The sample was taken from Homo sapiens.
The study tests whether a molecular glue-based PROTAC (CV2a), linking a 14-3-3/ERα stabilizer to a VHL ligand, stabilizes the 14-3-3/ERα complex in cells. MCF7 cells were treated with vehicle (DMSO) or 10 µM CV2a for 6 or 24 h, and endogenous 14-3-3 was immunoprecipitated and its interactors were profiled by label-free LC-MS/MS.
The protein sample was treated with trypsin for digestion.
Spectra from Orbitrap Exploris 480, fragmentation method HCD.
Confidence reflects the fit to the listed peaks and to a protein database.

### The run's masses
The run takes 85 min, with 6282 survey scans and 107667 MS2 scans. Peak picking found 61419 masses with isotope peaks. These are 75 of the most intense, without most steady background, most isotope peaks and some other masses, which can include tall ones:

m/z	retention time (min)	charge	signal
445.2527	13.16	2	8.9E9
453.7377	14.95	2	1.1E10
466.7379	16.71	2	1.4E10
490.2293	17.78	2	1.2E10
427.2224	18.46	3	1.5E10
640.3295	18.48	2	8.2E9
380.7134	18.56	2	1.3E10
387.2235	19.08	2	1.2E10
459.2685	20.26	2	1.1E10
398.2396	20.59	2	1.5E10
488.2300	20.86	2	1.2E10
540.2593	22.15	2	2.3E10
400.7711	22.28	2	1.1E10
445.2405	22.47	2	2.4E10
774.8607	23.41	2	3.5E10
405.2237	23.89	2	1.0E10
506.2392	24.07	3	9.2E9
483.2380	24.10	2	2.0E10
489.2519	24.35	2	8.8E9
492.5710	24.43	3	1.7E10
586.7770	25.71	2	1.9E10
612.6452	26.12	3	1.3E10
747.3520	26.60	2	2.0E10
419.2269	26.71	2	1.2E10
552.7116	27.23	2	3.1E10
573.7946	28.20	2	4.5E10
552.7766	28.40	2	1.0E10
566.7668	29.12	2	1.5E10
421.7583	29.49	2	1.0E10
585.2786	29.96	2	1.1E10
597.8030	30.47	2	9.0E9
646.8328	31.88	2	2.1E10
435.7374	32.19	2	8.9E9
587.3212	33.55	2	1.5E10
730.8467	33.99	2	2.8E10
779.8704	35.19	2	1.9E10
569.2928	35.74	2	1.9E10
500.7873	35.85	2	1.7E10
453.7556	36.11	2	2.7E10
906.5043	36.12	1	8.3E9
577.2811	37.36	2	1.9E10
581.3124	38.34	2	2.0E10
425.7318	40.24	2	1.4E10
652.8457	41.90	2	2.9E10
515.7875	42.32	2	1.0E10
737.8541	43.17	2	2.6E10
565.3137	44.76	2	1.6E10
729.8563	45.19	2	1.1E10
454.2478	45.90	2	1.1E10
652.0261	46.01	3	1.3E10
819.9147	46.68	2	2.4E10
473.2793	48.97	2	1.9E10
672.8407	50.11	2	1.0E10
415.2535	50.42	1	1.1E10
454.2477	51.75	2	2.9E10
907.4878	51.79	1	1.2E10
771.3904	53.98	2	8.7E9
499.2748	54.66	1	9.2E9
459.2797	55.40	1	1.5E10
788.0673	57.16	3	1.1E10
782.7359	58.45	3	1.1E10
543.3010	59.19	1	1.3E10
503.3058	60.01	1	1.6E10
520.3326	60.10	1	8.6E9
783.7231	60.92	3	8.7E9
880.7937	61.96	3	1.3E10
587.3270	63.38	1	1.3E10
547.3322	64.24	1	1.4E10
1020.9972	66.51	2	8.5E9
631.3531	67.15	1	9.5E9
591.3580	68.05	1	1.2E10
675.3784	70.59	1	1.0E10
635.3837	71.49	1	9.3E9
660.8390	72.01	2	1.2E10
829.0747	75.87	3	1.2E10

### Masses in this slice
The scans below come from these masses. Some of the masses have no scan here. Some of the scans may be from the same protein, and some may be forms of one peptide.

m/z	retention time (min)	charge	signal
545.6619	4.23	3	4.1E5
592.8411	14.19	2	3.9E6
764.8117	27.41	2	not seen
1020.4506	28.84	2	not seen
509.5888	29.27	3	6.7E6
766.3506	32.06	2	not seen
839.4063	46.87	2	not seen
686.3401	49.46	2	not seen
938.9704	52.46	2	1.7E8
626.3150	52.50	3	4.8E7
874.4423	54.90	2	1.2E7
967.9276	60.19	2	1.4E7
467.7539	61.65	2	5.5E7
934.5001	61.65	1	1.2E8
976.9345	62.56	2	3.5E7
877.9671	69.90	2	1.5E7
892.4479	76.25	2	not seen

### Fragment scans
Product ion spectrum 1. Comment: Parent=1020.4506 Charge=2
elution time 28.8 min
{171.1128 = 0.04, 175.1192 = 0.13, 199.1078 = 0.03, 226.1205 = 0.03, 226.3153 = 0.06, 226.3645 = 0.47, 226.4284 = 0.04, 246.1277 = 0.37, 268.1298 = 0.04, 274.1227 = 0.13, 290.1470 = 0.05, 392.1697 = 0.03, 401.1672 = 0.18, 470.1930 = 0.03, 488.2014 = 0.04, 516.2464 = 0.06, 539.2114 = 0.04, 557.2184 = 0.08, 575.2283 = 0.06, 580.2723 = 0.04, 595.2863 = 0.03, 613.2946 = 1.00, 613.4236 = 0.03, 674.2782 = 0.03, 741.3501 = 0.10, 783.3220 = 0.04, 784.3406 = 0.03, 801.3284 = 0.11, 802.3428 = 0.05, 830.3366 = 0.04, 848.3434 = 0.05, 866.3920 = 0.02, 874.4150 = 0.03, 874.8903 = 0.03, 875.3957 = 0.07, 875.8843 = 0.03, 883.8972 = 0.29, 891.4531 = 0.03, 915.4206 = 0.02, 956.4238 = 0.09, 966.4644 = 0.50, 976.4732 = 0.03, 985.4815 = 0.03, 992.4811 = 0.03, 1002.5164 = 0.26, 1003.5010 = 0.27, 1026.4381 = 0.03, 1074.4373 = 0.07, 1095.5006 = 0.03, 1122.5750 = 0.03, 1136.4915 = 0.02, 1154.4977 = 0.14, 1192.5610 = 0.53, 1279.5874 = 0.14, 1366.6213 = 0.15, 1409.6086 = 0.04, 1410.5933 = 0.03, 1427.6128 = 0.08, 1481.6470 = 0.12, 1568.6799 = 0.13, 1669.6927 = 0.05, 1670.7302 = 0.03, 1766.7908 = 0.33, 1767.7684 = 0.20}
Proposed peptide: C[+57.0215]LPTSDSSPEPQQPPEDR (99%)
Fragment ions: {"y_5": 613.2946, "y_10": 1192.5610, "y_8": 966.4644, "a_2": 246.1277, "y_16": 1766.7908, "y_16(2+)": 883.8972, "int. PTSD": 401.1672, "y_12": 1366.6213, "y_11": 1279.5874, "y_1": 175.1192, "b_2": 274.1227, "y_14": 1568.6799, "y_13": 1481.6470, "y_6": 741.3501, "b_13": 1427.6128, "b_10": 1074.4373, "y_16-NH3(2+)": 875.3957, "int. PTSDSS": 575.2283, "y_4": 516.2464, "b_8": 848.3434, "y_2": 290.1470, "int. PTSDS": 488.2014, "b_8-H2O": 830.3366, "int. PT-CO": 171.1128, "int. PEPQQ": 580.2723, "b_13-H2O": 1409.6086, "b_13-NH3": 1410.5933, "y_5-H2O": 595.2863, "y_16-H2O(2+)": 874.8903, "y_9": 1095.5006, "int. PT": 199.1078, "b_6": 674.2782, "int. PQ": 226.1205}

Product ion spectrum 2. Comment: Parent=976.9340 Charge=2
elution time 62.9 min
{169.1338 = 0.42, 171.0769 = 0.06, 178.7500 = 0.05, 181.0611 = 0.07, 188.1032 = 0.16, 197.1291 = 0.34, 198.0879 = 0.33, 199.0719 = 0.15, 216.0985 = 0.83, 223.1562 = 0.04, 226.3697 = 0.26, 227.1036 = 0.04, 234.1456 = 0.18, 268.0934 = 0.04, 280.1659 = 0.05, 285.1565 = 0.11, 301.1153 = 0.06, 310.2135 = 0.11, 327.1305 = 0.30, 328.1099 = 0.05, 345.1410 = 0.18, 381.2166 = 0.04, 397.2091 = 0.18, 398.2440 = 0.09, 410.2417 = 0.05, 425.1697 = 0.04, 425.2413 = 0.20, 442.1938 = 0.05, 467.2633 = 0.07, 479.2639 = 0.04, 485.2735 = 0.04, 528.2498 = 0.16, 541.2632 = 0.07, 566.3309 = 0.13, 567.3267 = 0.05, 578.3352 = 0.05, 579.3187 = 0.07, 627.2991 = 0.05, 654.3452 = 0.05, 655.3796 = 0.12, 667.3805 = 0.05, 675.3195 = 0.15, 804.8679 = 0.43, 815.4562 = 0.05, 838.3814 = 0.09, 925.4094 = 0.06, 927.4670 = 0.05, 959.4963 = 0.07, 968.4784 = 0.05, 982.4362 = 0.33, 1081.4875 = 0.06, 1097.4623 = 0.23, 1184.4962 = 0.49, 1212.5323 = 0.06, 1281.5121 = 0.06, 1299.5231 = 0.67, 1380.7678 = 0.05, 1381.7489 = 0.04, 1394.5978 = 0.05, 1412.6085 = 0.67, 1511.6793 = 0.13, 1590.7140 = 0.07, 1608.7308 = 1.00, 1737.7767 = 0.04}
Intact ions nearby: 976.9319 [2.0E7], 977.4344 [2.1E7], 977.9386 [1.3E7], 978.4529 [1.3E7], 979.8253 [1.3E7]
Proposed peptide: NTEPVLDSDGSYFMYSK (99%)
Fragment ions: {"y_14": 1608.7308, "b_2": 216.0985, "y_12": 1412.6085, "y_11": 1299.5231, "y_10": 1184.4962, "y_14(2+)": 804.8679, "int. PV-CO": 169.1338, "int. PV": 197.1291, "y_8": 982.4362, "b_2-H2O": 198.0879, "b_3-H2O": 327.1305, "y_9": 1097.4623, "int. PVLD": 425.2413, "y_3": 397.2091, "y_2": 234.1456, "b_3": 345.1410, "y_4": 528.2498, "a_2": 188.1032, "b_2-NH3": 199.0719, "y_5": 675.3195, "y_13": 1511.6793, "int. PVL": 310.2135, "y_6": 838.3814, "y_14-H2O": 1590.7140, "b_5": 541.2632, "y_7": 925.4094, "y_11-H2O": 1281.5121, "b_4": 442.1938, "y_12-H2O": 1394.5978, "int. PVLDSD": 627.2991, "b_6": 654.3452, "int. EP": 227.1036, "b_4-NH3": 425.1697, "y_15": 1737.7767}

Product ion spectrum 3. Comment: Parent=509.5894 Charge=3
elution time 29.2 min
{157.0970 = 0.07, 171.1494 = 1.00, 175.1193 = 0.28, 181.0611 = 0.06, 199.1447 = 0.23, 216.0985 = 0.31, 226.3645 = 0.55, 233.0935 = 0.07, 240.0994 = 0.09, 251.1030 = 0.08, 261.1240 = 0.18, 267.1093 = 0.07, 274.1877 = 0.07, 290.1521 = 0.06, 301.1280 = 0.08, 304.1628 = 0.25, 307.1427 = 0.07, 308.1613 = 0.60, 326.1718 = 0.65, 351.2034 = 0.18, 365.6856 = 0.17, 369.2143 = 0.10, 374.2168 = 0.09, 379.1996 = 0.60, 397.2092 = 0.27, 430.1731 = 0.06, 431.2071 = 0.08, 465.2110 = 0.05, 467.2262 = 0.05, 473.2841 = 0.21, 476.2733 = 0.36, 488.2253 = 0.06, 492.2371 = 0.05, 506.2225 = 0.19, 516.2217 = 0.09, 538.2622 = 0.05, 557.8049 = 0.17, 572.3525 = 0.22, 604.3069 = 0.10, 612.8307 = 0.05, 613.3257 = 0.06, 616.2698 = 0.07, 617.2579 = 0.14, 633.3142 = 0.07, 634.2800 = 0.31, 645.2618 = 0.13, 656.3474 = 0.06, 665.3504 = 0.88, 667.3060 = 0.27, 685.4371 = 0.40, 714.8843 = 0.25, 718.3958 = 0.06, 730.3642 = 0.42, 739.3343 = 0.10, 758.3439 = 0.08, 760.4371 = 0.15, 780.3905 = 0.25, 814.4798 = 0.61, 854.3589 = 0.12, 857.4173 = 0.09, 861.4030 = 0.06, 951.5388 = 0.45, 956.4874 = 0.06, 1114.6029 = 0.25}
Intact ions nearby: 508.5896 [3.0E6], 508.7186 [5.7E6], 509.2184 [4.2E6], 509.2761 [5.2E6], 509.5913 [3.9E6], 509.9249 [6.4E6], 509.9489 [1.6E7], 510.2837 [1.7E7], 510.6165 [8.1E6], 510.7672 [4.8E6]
Proposed peptide: SLHEAELLQSDER (90%)
Fragment ions: {"y_5": 634.2800, "y_1": 175.1193, "b_6": 667.3060, "y_2": 304.1628, "b_7": 780.3905, "y_4": 506.2225, "y_5-NH3": 617.2579, "y_5-H2O": 616.2698, "b_5": 538.2622, "b_4": 467.2262}
Another precursor seems to contribute: VVSQYHELVVQAR (3+), giving b_2 199.1447, y_3 374.2168, y_4 473.2841, y_5 572.3525, y_6 685.4371, y_7 814.4798, y_8 951.5388, b_8 956.4874, y_9 1114.6029

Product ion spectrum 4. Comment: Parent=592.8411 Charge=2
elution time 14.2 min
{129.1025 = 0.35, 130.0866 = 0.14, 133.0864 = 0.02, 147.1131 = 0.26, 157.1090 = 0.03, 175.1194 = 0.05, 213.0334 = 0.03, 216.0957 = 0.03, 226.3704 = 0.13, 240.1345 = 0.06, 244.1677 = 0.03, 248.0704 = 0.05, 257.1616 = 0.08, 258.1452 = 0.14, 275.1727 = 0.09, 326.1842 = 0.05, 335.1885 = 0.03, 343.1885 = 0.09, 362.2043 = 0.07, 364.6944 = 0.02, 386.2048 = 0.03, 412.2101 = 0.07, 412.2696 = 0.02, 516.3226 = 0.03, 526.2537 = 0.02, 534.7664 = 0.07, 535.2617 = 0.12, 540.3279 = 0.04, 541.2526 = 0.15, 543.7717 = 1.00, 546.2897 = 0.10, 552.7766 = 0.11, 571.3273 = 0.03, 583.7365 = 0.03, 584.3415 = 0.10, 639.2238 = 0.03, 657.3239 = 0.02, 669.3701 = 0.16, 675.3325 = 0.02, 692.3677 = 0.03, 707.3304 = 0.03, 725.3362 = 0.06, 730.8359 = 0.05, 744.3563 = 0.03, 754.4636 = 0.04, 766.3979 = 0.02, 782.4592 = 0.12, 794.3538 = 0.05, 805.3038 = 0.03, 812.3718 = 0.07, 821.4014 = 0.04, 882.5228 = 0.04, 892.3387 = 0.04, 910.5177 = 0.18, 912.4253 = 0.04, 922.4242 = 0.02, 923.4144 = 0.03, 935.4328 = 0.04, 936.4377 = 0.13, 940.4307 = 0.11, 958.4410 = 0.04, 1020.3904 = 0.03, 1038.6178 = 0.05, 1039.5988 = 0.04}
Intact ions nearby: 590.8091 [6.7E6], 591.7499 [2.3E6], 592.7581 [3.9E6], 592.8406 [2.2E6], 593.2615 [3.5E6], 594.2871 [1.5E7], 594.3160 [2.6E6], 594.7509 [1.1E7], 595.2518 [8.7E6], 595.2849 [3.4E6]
Proposed peptide: RAAIQELQQK (99%)
Fragment ions: {"y_1-H2O": 129.1025, "y_1": 147.1131, "b_8": 910.5177, "b_6": 669.3701, "y_2-NH3": 258.1452, "y_1-NH3": 130.0866, "b_7": 782.4592, "y_2": 275.1727, "y_2-H2O": 257.1616, "b_6-H2O(2+)": 326.1842, "a_8": 882.5228, "b_5": 540.3279, "a_7": 754.4636, "y_3-NH3": 386.2048, "b_6(2+)": 335.1885, "y_4": 516.3226, "b_4": 412.2696}

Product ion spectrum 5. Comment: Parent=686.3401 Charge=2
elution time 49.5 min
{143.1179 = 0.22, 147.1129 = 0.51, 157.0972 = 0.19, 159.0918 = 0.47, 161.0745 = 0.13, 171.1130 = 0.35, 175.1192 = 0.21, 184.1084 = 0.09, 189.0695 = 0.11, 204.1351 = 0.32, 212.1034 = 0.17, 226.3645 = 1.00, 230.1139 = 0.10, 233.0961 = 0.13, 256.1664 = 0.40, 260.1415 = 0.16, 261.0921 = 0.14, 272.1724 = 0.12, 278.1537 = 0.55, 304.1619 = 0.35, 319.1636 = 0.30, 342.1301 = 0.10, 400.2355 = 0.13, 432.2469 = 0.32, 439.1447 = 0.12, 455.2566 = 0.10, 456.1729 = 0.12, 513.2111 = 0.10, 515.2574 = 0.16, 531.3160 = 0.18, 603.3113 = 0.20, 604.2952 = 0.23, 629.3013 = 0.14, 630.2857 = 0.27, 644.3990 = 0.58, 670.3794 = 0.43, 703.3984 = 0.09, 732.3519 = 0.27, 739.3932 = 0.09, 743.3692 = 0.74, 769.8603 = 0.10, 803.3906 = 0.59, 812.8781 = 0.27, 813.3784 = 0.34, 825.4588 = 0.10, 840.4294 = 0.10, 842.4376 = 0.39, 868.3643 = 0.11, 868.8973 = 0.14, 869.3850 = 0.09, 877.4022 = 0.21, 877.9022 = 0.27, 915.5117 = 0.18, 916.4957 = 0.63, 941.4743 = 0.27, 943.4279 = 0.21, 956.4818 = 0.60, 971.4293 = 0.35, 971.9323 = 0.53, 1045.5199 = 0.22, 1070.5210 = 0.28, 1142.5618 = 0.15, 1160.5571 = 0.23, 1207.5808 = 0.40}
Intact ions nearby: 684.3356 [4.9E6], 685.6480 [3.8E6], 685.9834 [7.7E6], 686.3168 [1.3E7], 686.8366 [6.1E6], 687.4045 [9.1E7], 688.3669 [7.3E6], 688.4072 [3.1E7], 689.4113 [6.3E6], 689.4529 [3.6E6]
Proposed peptide: GATWNVLDDQPR (99%)
Fragment ions: {"y_6": 743.3692, "y_8": 956.4818, "imm(W)": 159.0918, "y_7": 842.4376, "y_5": 630.2857, "y_1": 175.1192, "b_3-H2O": 212.1034, "y_4": 515.2574, "y_9": 1142.5618, "b_6": 629.3013, "y_3": 400.2355, "y_2": 272.1724, "b_3": 230.1139, "b_5-NH3": 513.2111}
Another precursor seems to contribute: NPDELAEALDER (2+), giving y_2 304.1619, b_4 456.1729, y_5 603.3113, y_6 732.3519, y_7 803.3906, y_9 1045.5199

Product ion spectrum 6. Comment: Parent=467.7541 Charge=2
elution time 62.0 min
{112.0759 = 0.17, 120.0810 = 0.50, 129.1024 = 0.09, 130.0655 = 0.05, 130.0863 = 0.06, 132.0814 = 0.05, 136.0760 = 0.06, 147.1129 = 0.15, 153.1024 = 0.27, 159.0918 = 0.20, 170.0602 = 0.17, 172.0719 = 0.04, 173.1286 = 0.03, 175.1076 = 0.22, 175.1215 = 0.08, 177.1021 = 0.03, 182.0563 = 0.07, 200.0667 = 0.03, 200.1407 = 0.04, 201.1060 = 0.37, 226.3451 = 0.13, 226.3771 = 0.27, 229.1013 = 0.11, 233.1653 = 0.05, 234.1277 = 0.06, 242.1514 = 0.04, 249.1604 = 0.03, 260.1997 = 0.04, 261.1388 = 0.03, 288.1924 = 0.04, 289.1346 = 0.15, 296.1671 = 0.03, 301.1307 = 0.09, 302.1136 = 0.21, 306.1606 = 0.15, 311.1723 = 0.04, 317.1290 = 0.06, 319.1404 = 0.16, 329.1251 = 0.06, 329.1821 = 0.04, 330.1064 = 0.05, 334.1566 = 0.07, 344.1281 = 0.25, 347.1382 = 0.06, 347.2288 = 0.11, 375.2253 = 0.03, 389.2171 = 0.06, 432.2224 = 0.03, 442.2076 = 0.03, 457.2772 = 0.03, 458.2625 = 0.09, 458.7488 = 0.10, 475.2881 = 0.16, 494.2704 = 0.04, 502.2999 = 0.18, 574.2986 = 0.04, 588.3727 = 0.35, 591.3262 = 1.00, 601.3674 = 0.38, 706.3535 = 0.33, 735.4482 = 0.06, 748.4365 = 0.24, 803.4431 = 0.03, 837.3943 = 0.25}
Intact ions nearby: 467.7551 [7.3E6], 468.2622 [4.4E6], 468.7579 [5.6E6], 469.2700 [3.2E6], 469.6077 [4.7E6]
Proposed peptide: C[+57.0215]SVLQSLK (99%)
Fragment ions: {"y_5": 588.3727, "y_4": 475.2881, "a_3": 319.1404, "y_1": 147.1129, "y_3": 347.2288, "prec-H2O(2+)": 458.7488, "y_1-H2O": 129.1024, "y_4-NH3": 458.2625, "y_1-NH3": 130.0863, "b_3-H2O": 329.1251, "b_3": 347.1382, "y_2": 260.1997, "y_4-H2O": 457.2772, "b_4-H2O": 442.2076}

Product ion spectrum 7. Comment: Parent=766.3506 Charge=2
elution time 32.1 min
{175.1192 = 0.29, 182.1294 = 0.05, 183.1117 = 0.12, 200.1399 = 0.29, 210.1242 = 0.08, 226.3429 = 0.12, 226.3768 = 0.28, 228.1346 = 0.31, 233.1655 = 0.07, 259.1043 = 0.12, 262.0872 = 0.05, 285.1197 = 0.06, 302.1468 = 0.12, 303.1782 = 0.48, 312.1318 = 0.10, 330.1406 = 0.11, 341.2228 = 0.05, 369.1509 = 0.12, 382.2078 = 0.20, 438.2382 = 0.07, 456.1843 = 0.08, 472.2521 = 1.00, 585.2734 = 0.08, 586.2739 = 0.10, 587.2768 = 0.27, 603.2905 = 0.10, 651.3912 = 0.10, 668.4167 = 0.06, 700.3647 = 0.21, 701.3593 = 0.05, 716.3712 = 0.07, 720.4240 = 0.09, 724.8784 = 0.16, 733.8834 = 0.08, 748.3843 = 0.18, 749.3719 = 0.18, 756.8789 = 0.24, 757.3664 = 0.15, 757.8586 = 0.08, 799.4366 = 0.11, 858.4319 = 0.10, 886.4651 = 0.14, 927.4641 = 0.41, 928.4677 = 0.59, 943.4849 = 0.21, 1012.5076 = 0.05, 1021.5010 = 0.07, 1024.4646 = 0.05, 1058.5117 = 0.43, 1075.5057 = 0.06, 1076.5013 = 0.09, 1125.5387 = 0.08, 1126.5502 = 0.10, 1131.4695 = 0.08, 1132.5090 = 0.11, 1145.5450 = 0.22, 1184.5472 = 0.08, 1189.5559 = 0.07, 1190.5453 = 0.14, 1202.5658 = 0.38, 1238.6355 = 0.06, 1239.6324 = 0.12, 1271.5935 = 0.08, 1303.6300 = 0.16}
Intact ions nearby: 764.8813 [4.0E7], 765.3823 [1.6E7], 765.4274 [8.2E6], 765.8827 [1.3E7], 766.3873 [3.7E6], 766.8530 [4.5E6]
Proposed peptide: SGGGAGSN[+0.9840]GSVLDPAER (99%)
Fragment ions: {"y_4": 472.2521, "y_10": 1058.5117, "y_12": 1202.5658, "y_1": 175.1192, "y_5": 587.2768, "y_11": 1145.5450, "y_6": 700.3647, "y_9": 943.4849, "y_8": 886.4651, "b_6-H2O": 369.1509, "b_4": 259.1043, "a_5": 302.1468, "y_7": 799.4366, "b_5": 330.1406, "b_5-H2O": 312.1318, "y_12-H2O": 1184.5472, "b_7-H2O": 456.1843}

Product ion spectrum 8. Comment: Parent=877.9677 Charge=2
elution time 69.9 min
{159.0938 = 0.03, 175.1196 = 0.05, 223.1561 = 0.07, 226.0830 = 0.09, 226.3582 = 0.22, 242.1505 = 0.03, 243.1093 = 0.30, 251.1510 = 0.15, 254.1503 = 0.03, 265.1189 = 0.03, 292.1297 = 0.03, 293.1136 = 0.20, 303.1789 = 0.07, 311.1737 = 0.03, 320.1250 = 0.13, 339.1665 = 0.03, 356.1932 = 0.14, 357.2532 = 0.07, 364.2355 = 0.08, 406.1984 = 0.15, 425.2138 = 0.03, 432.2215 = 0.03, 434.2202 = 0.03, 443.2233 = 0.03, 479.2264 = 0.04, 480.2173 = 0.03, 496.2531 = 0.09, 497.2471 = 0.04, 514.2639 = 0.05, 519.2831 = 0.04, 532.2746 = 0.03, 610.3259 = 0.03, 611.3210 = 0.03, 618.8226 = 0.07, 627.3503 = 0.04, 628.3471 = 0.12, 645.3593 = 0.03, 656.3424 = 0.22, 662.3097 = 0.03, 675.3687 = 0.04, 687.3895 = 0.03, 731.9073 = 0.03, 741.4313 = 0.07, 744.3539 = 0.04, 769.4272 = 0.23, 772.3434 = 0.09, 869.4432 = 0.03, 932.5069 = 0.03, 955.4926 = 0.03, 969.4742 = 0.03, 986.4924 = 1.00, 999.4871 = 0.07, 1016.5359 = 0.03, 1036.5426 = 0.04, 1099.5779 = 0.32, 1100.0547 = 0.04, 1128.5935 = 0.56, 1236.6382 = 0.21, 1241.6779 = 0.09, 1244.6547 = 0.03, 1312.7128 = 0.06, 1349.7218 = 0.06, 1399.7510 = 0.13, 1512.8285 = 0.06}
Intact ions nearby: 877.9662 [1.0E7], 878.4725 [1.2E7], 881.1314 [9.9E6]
Proposed peptide: NQLSALPAC[+57.0215]LC[+57.0215]GLPLK (90%)
Fragment ions: {"y_10": 1128.5935, "b_2": 243.1093, "b_3": 356.1932, "y_13": 1399.7510, "b_5-H2O": 496.2531, "y_11": 1241.6779, "b_2-NH3": 226.0830, "y_3": 357.2532, "y_12": 1312.7128, "y_14": 1512.8285, "b_5": 514.2639, "b_6": 627.3503, "b_3-NH3": 339.1665, "b_6-NH3": 610.3259, "b_4-H2O": 425.2138, "b_4": 443.2233, "y_6": 687.3895}

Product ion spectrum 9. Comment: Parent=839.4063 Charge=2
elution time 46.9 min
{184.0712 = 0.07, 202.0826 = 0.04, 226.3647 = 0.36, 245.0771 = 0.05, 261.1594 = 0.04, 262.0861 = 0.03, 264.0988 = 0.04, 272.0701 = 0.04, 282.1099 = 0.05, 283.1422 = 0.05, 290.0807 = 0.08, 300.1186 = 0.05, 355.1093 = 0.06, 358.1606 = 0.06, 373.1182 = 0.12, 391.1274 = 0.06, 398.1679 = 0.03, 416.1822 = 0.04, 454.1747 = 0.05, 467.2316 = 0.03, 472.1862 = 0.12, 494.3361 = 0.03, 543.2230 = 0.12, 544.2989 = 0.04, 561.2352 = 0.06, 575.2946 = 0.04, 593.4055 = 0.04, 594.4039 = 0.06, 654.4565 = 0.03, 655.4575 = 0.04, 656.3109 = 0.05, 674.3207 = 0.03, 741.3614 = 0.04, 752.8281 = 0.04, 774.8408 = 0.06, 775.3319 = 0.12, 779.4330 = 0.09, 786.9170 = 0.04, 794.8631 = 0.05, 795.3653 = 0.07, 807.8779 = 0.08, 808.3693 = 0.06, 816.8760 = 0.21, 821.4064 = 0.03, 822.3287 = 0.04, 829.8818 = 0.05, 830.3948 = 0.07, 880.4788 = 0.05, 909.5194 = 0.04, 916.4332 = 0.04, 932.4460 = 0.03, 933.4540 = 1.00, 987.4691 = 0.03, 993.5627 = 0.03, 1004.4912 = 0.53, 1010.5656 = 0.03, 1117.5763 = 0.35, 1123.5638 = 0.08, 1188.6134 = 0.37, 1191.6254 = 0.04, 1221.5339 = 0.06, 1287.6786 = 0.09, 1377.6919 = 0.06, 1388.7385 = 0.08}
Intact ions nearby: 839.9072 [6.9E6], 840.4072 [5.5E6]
Proposed peptide: EC[+57.0215]TVALAPNFTANNR (99%)
Fragment ions: {"y_8": 933.4540, "y_9": 1004.4912, "y_11": 1188.6134, "y_10": 1117.5763, "b_5-H2O": 543.2230, "b_3-H2O": 373.1182, "b_4-H2O": 472.1862, "y_12": 1287.6786, "b_2": 290.0807, "y_13": 1388.7385, "prec-H2O(2+)": 830.3948, "b_3": 391.1274, "b_5": 561.2352, "b_6-H2O": 656.3109, "int. APN": 283.1422, "y_8-NH3": 916.4332, "b_2-H2O": 272.0701, "y_5": 575.2946, "y_8(2+)": 467.2316, "y_9-NH3": 987.4691, "a_2": 262.0861, "b_6": 674.3207}

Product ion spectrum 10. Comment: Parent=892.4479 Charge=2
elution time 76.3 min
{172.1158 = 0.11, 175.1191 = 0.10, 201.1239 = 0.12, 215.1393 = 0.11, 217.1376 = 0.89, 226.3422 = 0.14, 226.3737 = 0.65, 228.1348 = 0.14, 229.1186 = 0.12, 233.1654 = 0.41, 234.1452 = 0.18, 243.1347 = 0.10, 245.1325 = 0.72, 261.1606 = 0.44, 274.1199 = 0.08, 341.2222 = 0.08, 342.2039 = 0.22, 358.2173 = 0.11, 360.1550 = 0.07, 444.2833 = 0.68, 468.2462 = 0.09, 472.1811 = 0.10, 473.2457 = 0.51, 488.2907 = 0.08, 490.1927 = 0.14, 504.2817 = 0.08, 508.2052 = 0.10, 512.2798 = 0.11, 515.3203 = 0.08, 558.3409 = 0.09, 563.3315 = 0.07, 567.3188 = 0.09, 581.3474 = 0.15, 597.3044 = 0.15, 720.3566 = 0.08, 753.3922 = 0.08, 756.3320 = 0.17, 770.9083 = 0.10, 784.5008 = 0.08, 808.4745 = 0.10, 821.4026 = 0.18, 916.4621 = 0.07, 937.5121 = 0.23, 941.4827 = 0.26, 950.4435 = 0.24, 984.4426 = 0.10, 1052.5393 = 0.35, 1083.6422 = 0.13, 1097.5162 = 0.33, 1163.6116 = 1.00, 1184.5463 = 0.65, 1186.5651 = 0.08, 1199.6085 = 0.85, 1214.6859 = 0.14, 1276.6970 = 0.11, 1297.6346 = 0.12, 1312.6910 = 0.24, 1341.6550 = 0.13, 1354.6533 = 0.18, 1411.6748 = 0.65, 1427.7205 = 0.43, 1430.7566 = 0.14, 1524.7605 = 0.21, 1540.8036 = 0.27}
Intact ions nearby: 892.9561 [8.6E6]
Proposed peptide: GSFSEIPELQVWYTK (90%)
Fragment ions: {"y_9": 1163.6116, "y_7": 937.5121, "y_4": 597.3044, "b_5-H2O": 490.1927, "y_10": 1276.6970, "b_5": 508.2052, "b_3-H2O": 274.1199}
Another precursor seems to contribute: LFIGGLSFETTDESLR (2+), giving y_1 175.1191, b_2 261.1606, b_5 488.2907, y_4 504.2817, y_6 720.3566, y_7 821.4026, y_8 950.4435, y_9 1097.5162, y_10 1184.5463, y_11 1297.6346, y_12 1354.6533, y_13 1411.6748, y_14 1524.7605

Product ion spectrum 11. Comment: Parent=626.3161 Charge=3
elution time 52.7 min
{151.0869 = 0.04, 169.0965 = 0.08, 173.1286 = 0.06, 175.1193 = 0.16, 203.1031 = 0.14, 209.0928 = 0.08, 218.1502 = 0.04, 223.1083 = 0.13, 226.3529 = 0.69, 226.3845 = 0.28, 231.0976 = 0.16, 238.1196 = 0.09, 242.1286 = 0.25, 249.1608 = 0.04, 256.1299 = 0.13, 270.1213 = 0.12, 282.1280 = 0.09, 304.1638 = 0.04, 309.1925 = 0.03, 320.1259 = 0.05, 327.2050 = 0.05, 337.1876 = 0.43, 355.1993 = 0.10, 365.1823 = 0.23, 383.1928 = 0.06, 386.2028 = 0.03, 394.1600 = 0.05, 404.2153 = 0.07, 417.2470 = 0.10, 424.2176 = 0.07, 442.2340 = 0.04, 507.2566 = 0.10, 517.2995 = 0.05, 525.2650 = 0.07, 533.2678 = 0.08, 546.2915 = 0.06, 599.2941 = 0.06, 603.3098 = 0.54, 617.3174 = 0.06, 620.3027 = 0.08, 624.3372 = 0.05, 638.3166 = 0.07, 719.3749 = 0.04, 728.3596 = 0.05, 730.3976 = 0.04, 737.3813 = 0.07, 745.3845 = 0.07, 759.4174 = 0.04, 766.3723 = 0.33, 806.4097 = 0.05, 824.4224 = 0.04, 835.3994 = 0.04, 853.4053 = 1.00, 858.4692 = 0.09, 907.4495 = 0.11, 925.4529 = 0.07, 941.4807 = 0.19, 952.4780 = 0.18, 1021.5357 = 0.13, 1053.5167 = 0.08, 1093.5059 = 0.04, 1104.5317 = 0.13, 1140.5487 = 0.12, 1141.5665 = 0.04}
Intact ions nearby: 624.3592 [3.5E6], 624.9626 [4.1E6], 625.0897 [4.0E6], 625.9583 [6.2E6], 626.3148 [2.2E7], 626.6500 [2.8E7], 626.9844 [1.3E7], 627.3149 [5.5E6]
Proposed peptide: EPGVPASVSTVSYGELER (99%)
Fragment ions: {"y_7": 853.4053, "y_5": 603.3098, "y_6": 766.3723, "b_4-H2O": 365.1823, "y_8": 952.4780, "y_1": 175.1193, "a_3": 256.1299, "y_10": 1140.5487, "b_10-H2O": 907.4495, "a_4": 355.1993, "y_3": 417.2470, "int. PA": 169.0965, "b_6-H2O": 533.2678, "y_9": 1053.5167, "b_2-H2O": 209.0928, "y_11(2+)": 620.3027, "b_7": 638.3166, "b_10": 925.4529, "b_8": 737.3813, "b_4": 383.1928, "y_4": 546.2915, "b_9-H2O": 806.4097, "y_7-H2O": 835.3994, "b_9": 824.4224, "b_8-H2O": 719.3749, "y_2": 304.1638}

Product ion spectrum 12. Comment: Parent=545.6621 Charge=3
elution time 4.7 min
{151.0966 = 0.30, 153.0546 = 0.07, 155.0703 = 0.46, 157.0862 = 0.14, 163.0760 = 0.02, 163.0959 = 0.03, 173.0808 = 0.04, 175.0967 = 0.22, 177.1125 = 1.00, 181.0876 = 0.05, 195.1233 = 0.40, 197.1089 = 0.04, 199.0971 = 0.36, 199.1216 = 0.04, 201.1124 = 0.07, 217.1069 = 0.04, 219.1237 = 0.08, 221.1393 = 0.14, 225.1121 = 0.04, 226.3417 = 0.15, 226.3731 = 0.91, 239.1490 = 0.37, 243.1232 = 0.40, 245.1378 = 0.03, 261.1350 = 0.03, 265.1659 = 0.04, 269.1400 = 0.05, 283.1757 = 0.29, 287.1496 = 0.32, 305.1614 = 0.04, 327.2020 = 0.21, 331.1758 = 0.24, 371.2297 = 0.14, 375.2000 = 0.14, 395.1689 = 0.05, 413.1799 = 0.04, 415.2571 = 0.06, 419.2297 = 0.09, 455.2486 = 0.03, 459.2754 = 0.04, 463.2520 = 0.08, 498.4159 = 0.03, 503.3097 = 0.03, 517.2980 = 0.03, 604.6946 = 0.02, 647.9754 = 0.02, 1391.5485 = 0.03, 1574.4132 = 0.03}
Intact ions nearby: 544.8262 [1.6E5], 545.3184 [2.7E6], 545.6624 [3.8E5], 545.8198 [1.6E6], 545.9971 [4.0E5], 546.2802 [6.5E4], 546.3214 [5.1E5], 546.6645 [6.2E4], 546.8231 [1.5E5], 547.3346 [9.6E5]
Proposed peptide: no peptide assigned

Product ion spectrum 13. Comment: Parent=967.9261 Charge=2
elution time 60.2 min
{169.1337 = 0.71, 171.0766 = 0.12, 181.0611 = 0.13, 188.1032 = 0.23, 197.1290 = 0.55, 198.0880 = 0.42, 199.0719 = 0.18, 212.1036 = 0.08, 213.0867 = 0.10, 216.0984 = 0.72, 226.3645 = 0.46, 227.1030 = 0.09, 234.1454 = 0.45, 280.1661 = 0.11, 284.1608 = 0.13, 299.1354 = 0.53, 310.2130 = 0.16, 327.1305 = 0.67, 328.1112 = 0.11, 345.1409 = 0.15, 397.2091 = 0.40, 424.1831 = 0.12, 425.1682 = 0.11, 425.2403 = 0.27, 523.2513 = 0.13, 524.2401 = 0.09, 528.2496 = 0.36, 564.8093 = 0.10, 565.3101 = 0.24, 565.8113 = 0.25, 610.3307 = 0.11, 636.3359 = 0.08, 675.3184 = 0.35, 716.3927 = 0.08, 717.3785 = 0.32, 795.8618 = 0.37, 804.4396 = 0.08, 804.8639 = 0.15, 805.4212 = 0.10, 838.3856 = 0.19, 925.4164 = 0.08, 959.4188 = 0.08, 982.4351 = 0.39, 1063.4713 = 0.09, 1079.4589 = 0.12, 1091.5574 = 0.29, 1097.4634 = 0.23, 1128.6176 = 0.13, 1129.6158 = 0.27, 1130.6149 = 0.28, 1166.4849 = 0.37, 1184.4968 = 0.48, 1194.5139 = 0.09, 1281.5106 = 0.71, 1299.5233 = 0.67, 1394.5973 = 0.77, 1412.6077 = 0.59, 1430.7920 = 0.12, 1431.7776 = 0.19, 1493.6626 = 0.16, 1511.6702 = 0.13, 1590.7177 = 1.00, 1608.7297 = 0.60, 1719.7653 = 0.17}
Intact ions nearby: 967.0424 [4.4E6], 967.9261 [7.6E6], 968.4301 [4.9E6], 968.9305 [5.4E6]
Proposed peptide: NTEPVLDS[-18.0106]DGSYFMYSK (45%); or NTEPVLD[-18.0106]SDGSYFMYSK (35%)
Fragment ions (first sequence): {"y_14": 1590.7177, "y_12": 1394.5973, "b_2": 216.0984, "y_11": 1281.5106, "int. PV-CO": 169.1337, "b_3-H2O": 327.1305, "int. PV": 197.1290, "y_2": 234.1454, "b_2-H2O": 198.0880, "y_3": 397.2091, "y_8": 982.4351, "y_10": 1166.4849, "y_14(2+)": 795.8618, "y_4": 528.2496, "y_5": 675.3184, "int. PVLD": 425.2403, "a_2": 188.1032, "b_2-NH3": 199.0719, "y_15": 1719.7653, "int. PVL": 310.2130, "y_13": 1493.6626, "b_3": 345.1409, "b_5-H2O": 523.2513, "b_4-H2O": 424.1831, "b_11-H2O": 1079.4589, "b_3-NH3": 328.1112, "b_4-NH3": 425.1682, "int. EP": 227.1030, "b_5-NH3": 524.2401, "y_7": 925.4164, "b_6-H2O": 636.3359, "prec-NH3(2+)": 959.4188}

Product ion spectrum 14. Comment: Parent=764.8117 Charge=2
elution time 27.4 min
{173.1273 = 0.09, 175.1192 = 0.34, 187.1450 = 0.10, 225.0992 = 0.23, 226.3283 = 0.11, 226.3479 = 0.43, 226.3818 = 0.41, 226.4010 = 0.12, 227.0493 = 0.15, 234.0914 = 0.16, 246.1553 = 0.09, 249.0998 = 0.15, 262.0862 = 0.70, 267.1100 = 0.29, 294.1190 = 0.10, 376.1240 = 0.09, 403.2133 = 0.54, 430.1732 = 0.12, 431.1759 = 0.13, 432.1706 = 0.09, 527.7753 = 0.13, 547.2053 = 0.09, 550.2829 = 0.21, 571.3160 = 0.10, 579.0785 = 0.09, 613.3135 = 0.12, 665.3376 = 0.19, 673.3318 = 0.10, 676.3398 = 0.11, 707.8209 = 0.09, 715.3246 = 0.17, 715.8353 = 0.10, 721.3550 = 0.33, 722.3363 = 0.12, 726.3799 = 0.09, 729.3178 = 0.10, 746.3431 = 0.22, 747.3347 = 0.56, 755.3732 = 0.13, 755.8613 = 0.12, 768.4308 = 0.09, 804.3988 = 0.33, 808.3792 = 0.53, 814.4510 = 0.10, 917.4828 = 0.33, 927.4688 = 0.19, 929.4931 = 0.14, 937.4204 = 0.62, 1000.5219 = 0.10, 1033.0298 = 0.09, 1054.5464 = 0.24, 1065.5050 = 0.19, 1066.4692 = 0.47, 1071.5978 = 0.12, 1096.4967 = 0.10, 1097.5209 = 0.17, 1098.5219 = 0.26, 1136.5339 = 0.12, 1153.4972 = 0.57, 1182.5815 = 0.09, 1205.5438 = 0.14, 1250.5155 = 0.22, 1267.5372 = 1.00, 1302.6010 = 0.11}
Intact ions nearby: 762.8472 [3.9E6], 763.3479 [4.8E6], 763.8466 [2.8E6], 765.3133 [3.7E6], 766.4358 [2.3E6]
Proposed peptide: TC[+57.0215]NSEESGNFPMR (99%)
Fragment ions: {"y_11": 1267.5372, "b_2": 262.0862, "y_8": 937.4204, "y_10": 1153.4972, "y_3": 403.2133, "y_7": 808.3792, "y_9": 1066.4692, "y_1": 175.1192, "y_6": 721.3550, "y_11-NH3": 1250.5155, "y_4": 550.2829, "a_2": 234.0914}
Another precursor seems to contribute: SIFQHIQSAQSQR (2+), giving b_5 613.3135, y_6 676.3398, y_7 804.3988, y_8 917.4828, y_9 1054.5464

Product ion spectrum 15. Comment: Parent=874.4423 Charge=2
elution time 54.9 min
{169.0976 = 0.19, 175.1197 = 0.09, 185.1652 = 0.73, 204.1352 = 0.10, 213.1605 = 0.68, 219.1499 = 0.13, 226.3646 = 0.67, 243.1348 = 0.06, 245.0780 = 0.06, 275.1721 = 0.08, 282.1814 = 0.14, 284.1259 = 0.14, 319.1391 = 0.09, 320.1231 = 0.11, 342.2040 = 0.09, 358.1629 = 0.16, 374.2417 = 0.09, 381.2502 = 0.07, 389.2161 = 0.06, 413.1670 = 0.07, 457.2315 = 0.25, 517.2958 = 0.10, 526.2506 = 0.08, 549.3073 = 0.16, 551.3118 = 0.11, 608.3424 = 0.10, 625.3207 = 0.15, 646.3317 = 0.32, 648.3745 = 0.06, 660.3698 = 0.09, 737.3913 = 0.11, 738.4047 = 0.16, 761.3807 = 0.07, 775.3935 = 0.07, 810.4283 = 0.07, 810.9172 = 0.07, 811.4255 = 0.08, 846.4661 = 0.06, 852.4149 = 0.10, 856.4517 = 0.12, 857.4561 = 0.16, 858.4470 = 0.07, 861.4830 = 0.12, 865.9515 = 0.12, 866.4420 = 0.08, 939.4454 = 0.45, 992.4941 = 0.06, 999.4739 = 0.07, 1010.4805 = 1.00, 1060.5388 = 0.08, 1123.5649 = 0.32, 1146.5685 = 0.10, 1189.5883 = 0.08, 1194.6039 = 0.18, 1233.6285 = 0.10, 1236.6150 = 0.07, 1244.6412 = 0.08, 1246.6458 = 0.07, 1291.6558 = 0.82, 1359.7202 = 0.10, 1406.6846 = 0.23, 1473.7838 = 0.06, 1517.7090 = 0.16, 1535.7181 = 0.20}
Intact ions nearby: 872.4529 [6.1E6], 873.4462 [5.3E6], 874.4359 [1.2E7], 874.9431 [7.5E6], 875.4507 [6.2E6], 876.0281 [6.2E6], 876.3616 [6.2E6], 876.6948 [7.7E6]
Proposed peptide: VLEDPAIASDESFGAVK (99%)
Fragment ions: {"y_10": 1010.4805, "y_13": 1291.6558, "a_2": 185.1652, "b_2": 213.1605, "y_9": 939.4454, "y_11": 1123.5649, "y_13(2+)": 646.3317, "b_4": 457.2315, "y_14": 1406.6846, "y_15": 1535.7181, "int. PA": 169.0976, "y_12": 1194.6039, "y_15-H2O": 1517.7090, "b_7": 738.4047, "int. LED": 358.1629, "b_6": 625.3207, "int. PAI": 282.1814, "int. DPA": 284.1259, "y_7": 737.3913, "y_8": 852.4149, "y_6": 608.3424, "y_4": 374.2417, "b_3": 342.2040, "int. EDPA": 413.1670, "int. ED": 245.0780, "int. LE": 243.1348}

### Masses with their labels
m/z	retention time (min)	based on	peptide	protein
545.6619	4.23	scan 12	no label	-
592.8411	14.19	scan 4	RAAIQELQQK	CEP131
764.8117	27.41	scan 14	TC[+57.0215]NSEESGNFPMR	GAS2L3
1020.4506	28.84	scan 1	C[+57.0215]LPTSDSSPEPQQPPEDR	CEP131
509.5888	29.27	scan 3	SLHEAELLQSDER	CEP131
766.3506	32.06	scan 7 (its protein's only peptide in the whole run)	SGGGAGSN[+0.9840]GSVLDPAER	PLEC (or a close relative) (rests on one peptide)
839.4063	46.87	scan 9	EC[+57.0215]TVALAPNFTANNR	CEP131
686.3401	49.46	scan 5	GATWNVLDDQPR	CEP131
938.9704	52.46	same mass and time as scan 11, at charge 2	EPGVPASVSTVSYGELER	MYH14
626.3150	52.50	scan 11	EPGVPASVSTVSYGELER	MYH14
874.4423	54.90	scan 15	VLEDPAIASDESFGAVK	NADK
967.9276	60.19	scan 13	NTEPVLDS[-18.0106]DGSYFMYSK (only a guess)	-
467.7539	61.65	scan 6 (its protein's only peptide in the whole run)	C[+57.0215]SVLQSLK	CENPI (rests on one peptide)
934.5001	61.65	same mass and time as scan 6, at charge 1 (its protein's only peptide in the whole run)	C[+57.0215]SVLQSLK	CENPI (rests on one peptide)
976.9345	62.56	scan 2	NTEPVLDSDGSYFMYSK	-
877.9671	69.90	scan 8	NQLSALPAC[+57.0215]LC[+57.0215]GLPLK	LRCH1
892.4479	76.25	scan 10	GSFSEIPELQVWYTK	GALC

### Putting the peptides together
- Scans 1, 3, 4, 5 and 9: 5 peptides of Centrosomal protein of 131 kDa (CEP131, Q9UPN4). These scans cover residues 123-134, 158-172, 337-346, 410-427 and 731-743 of its 1083 residues.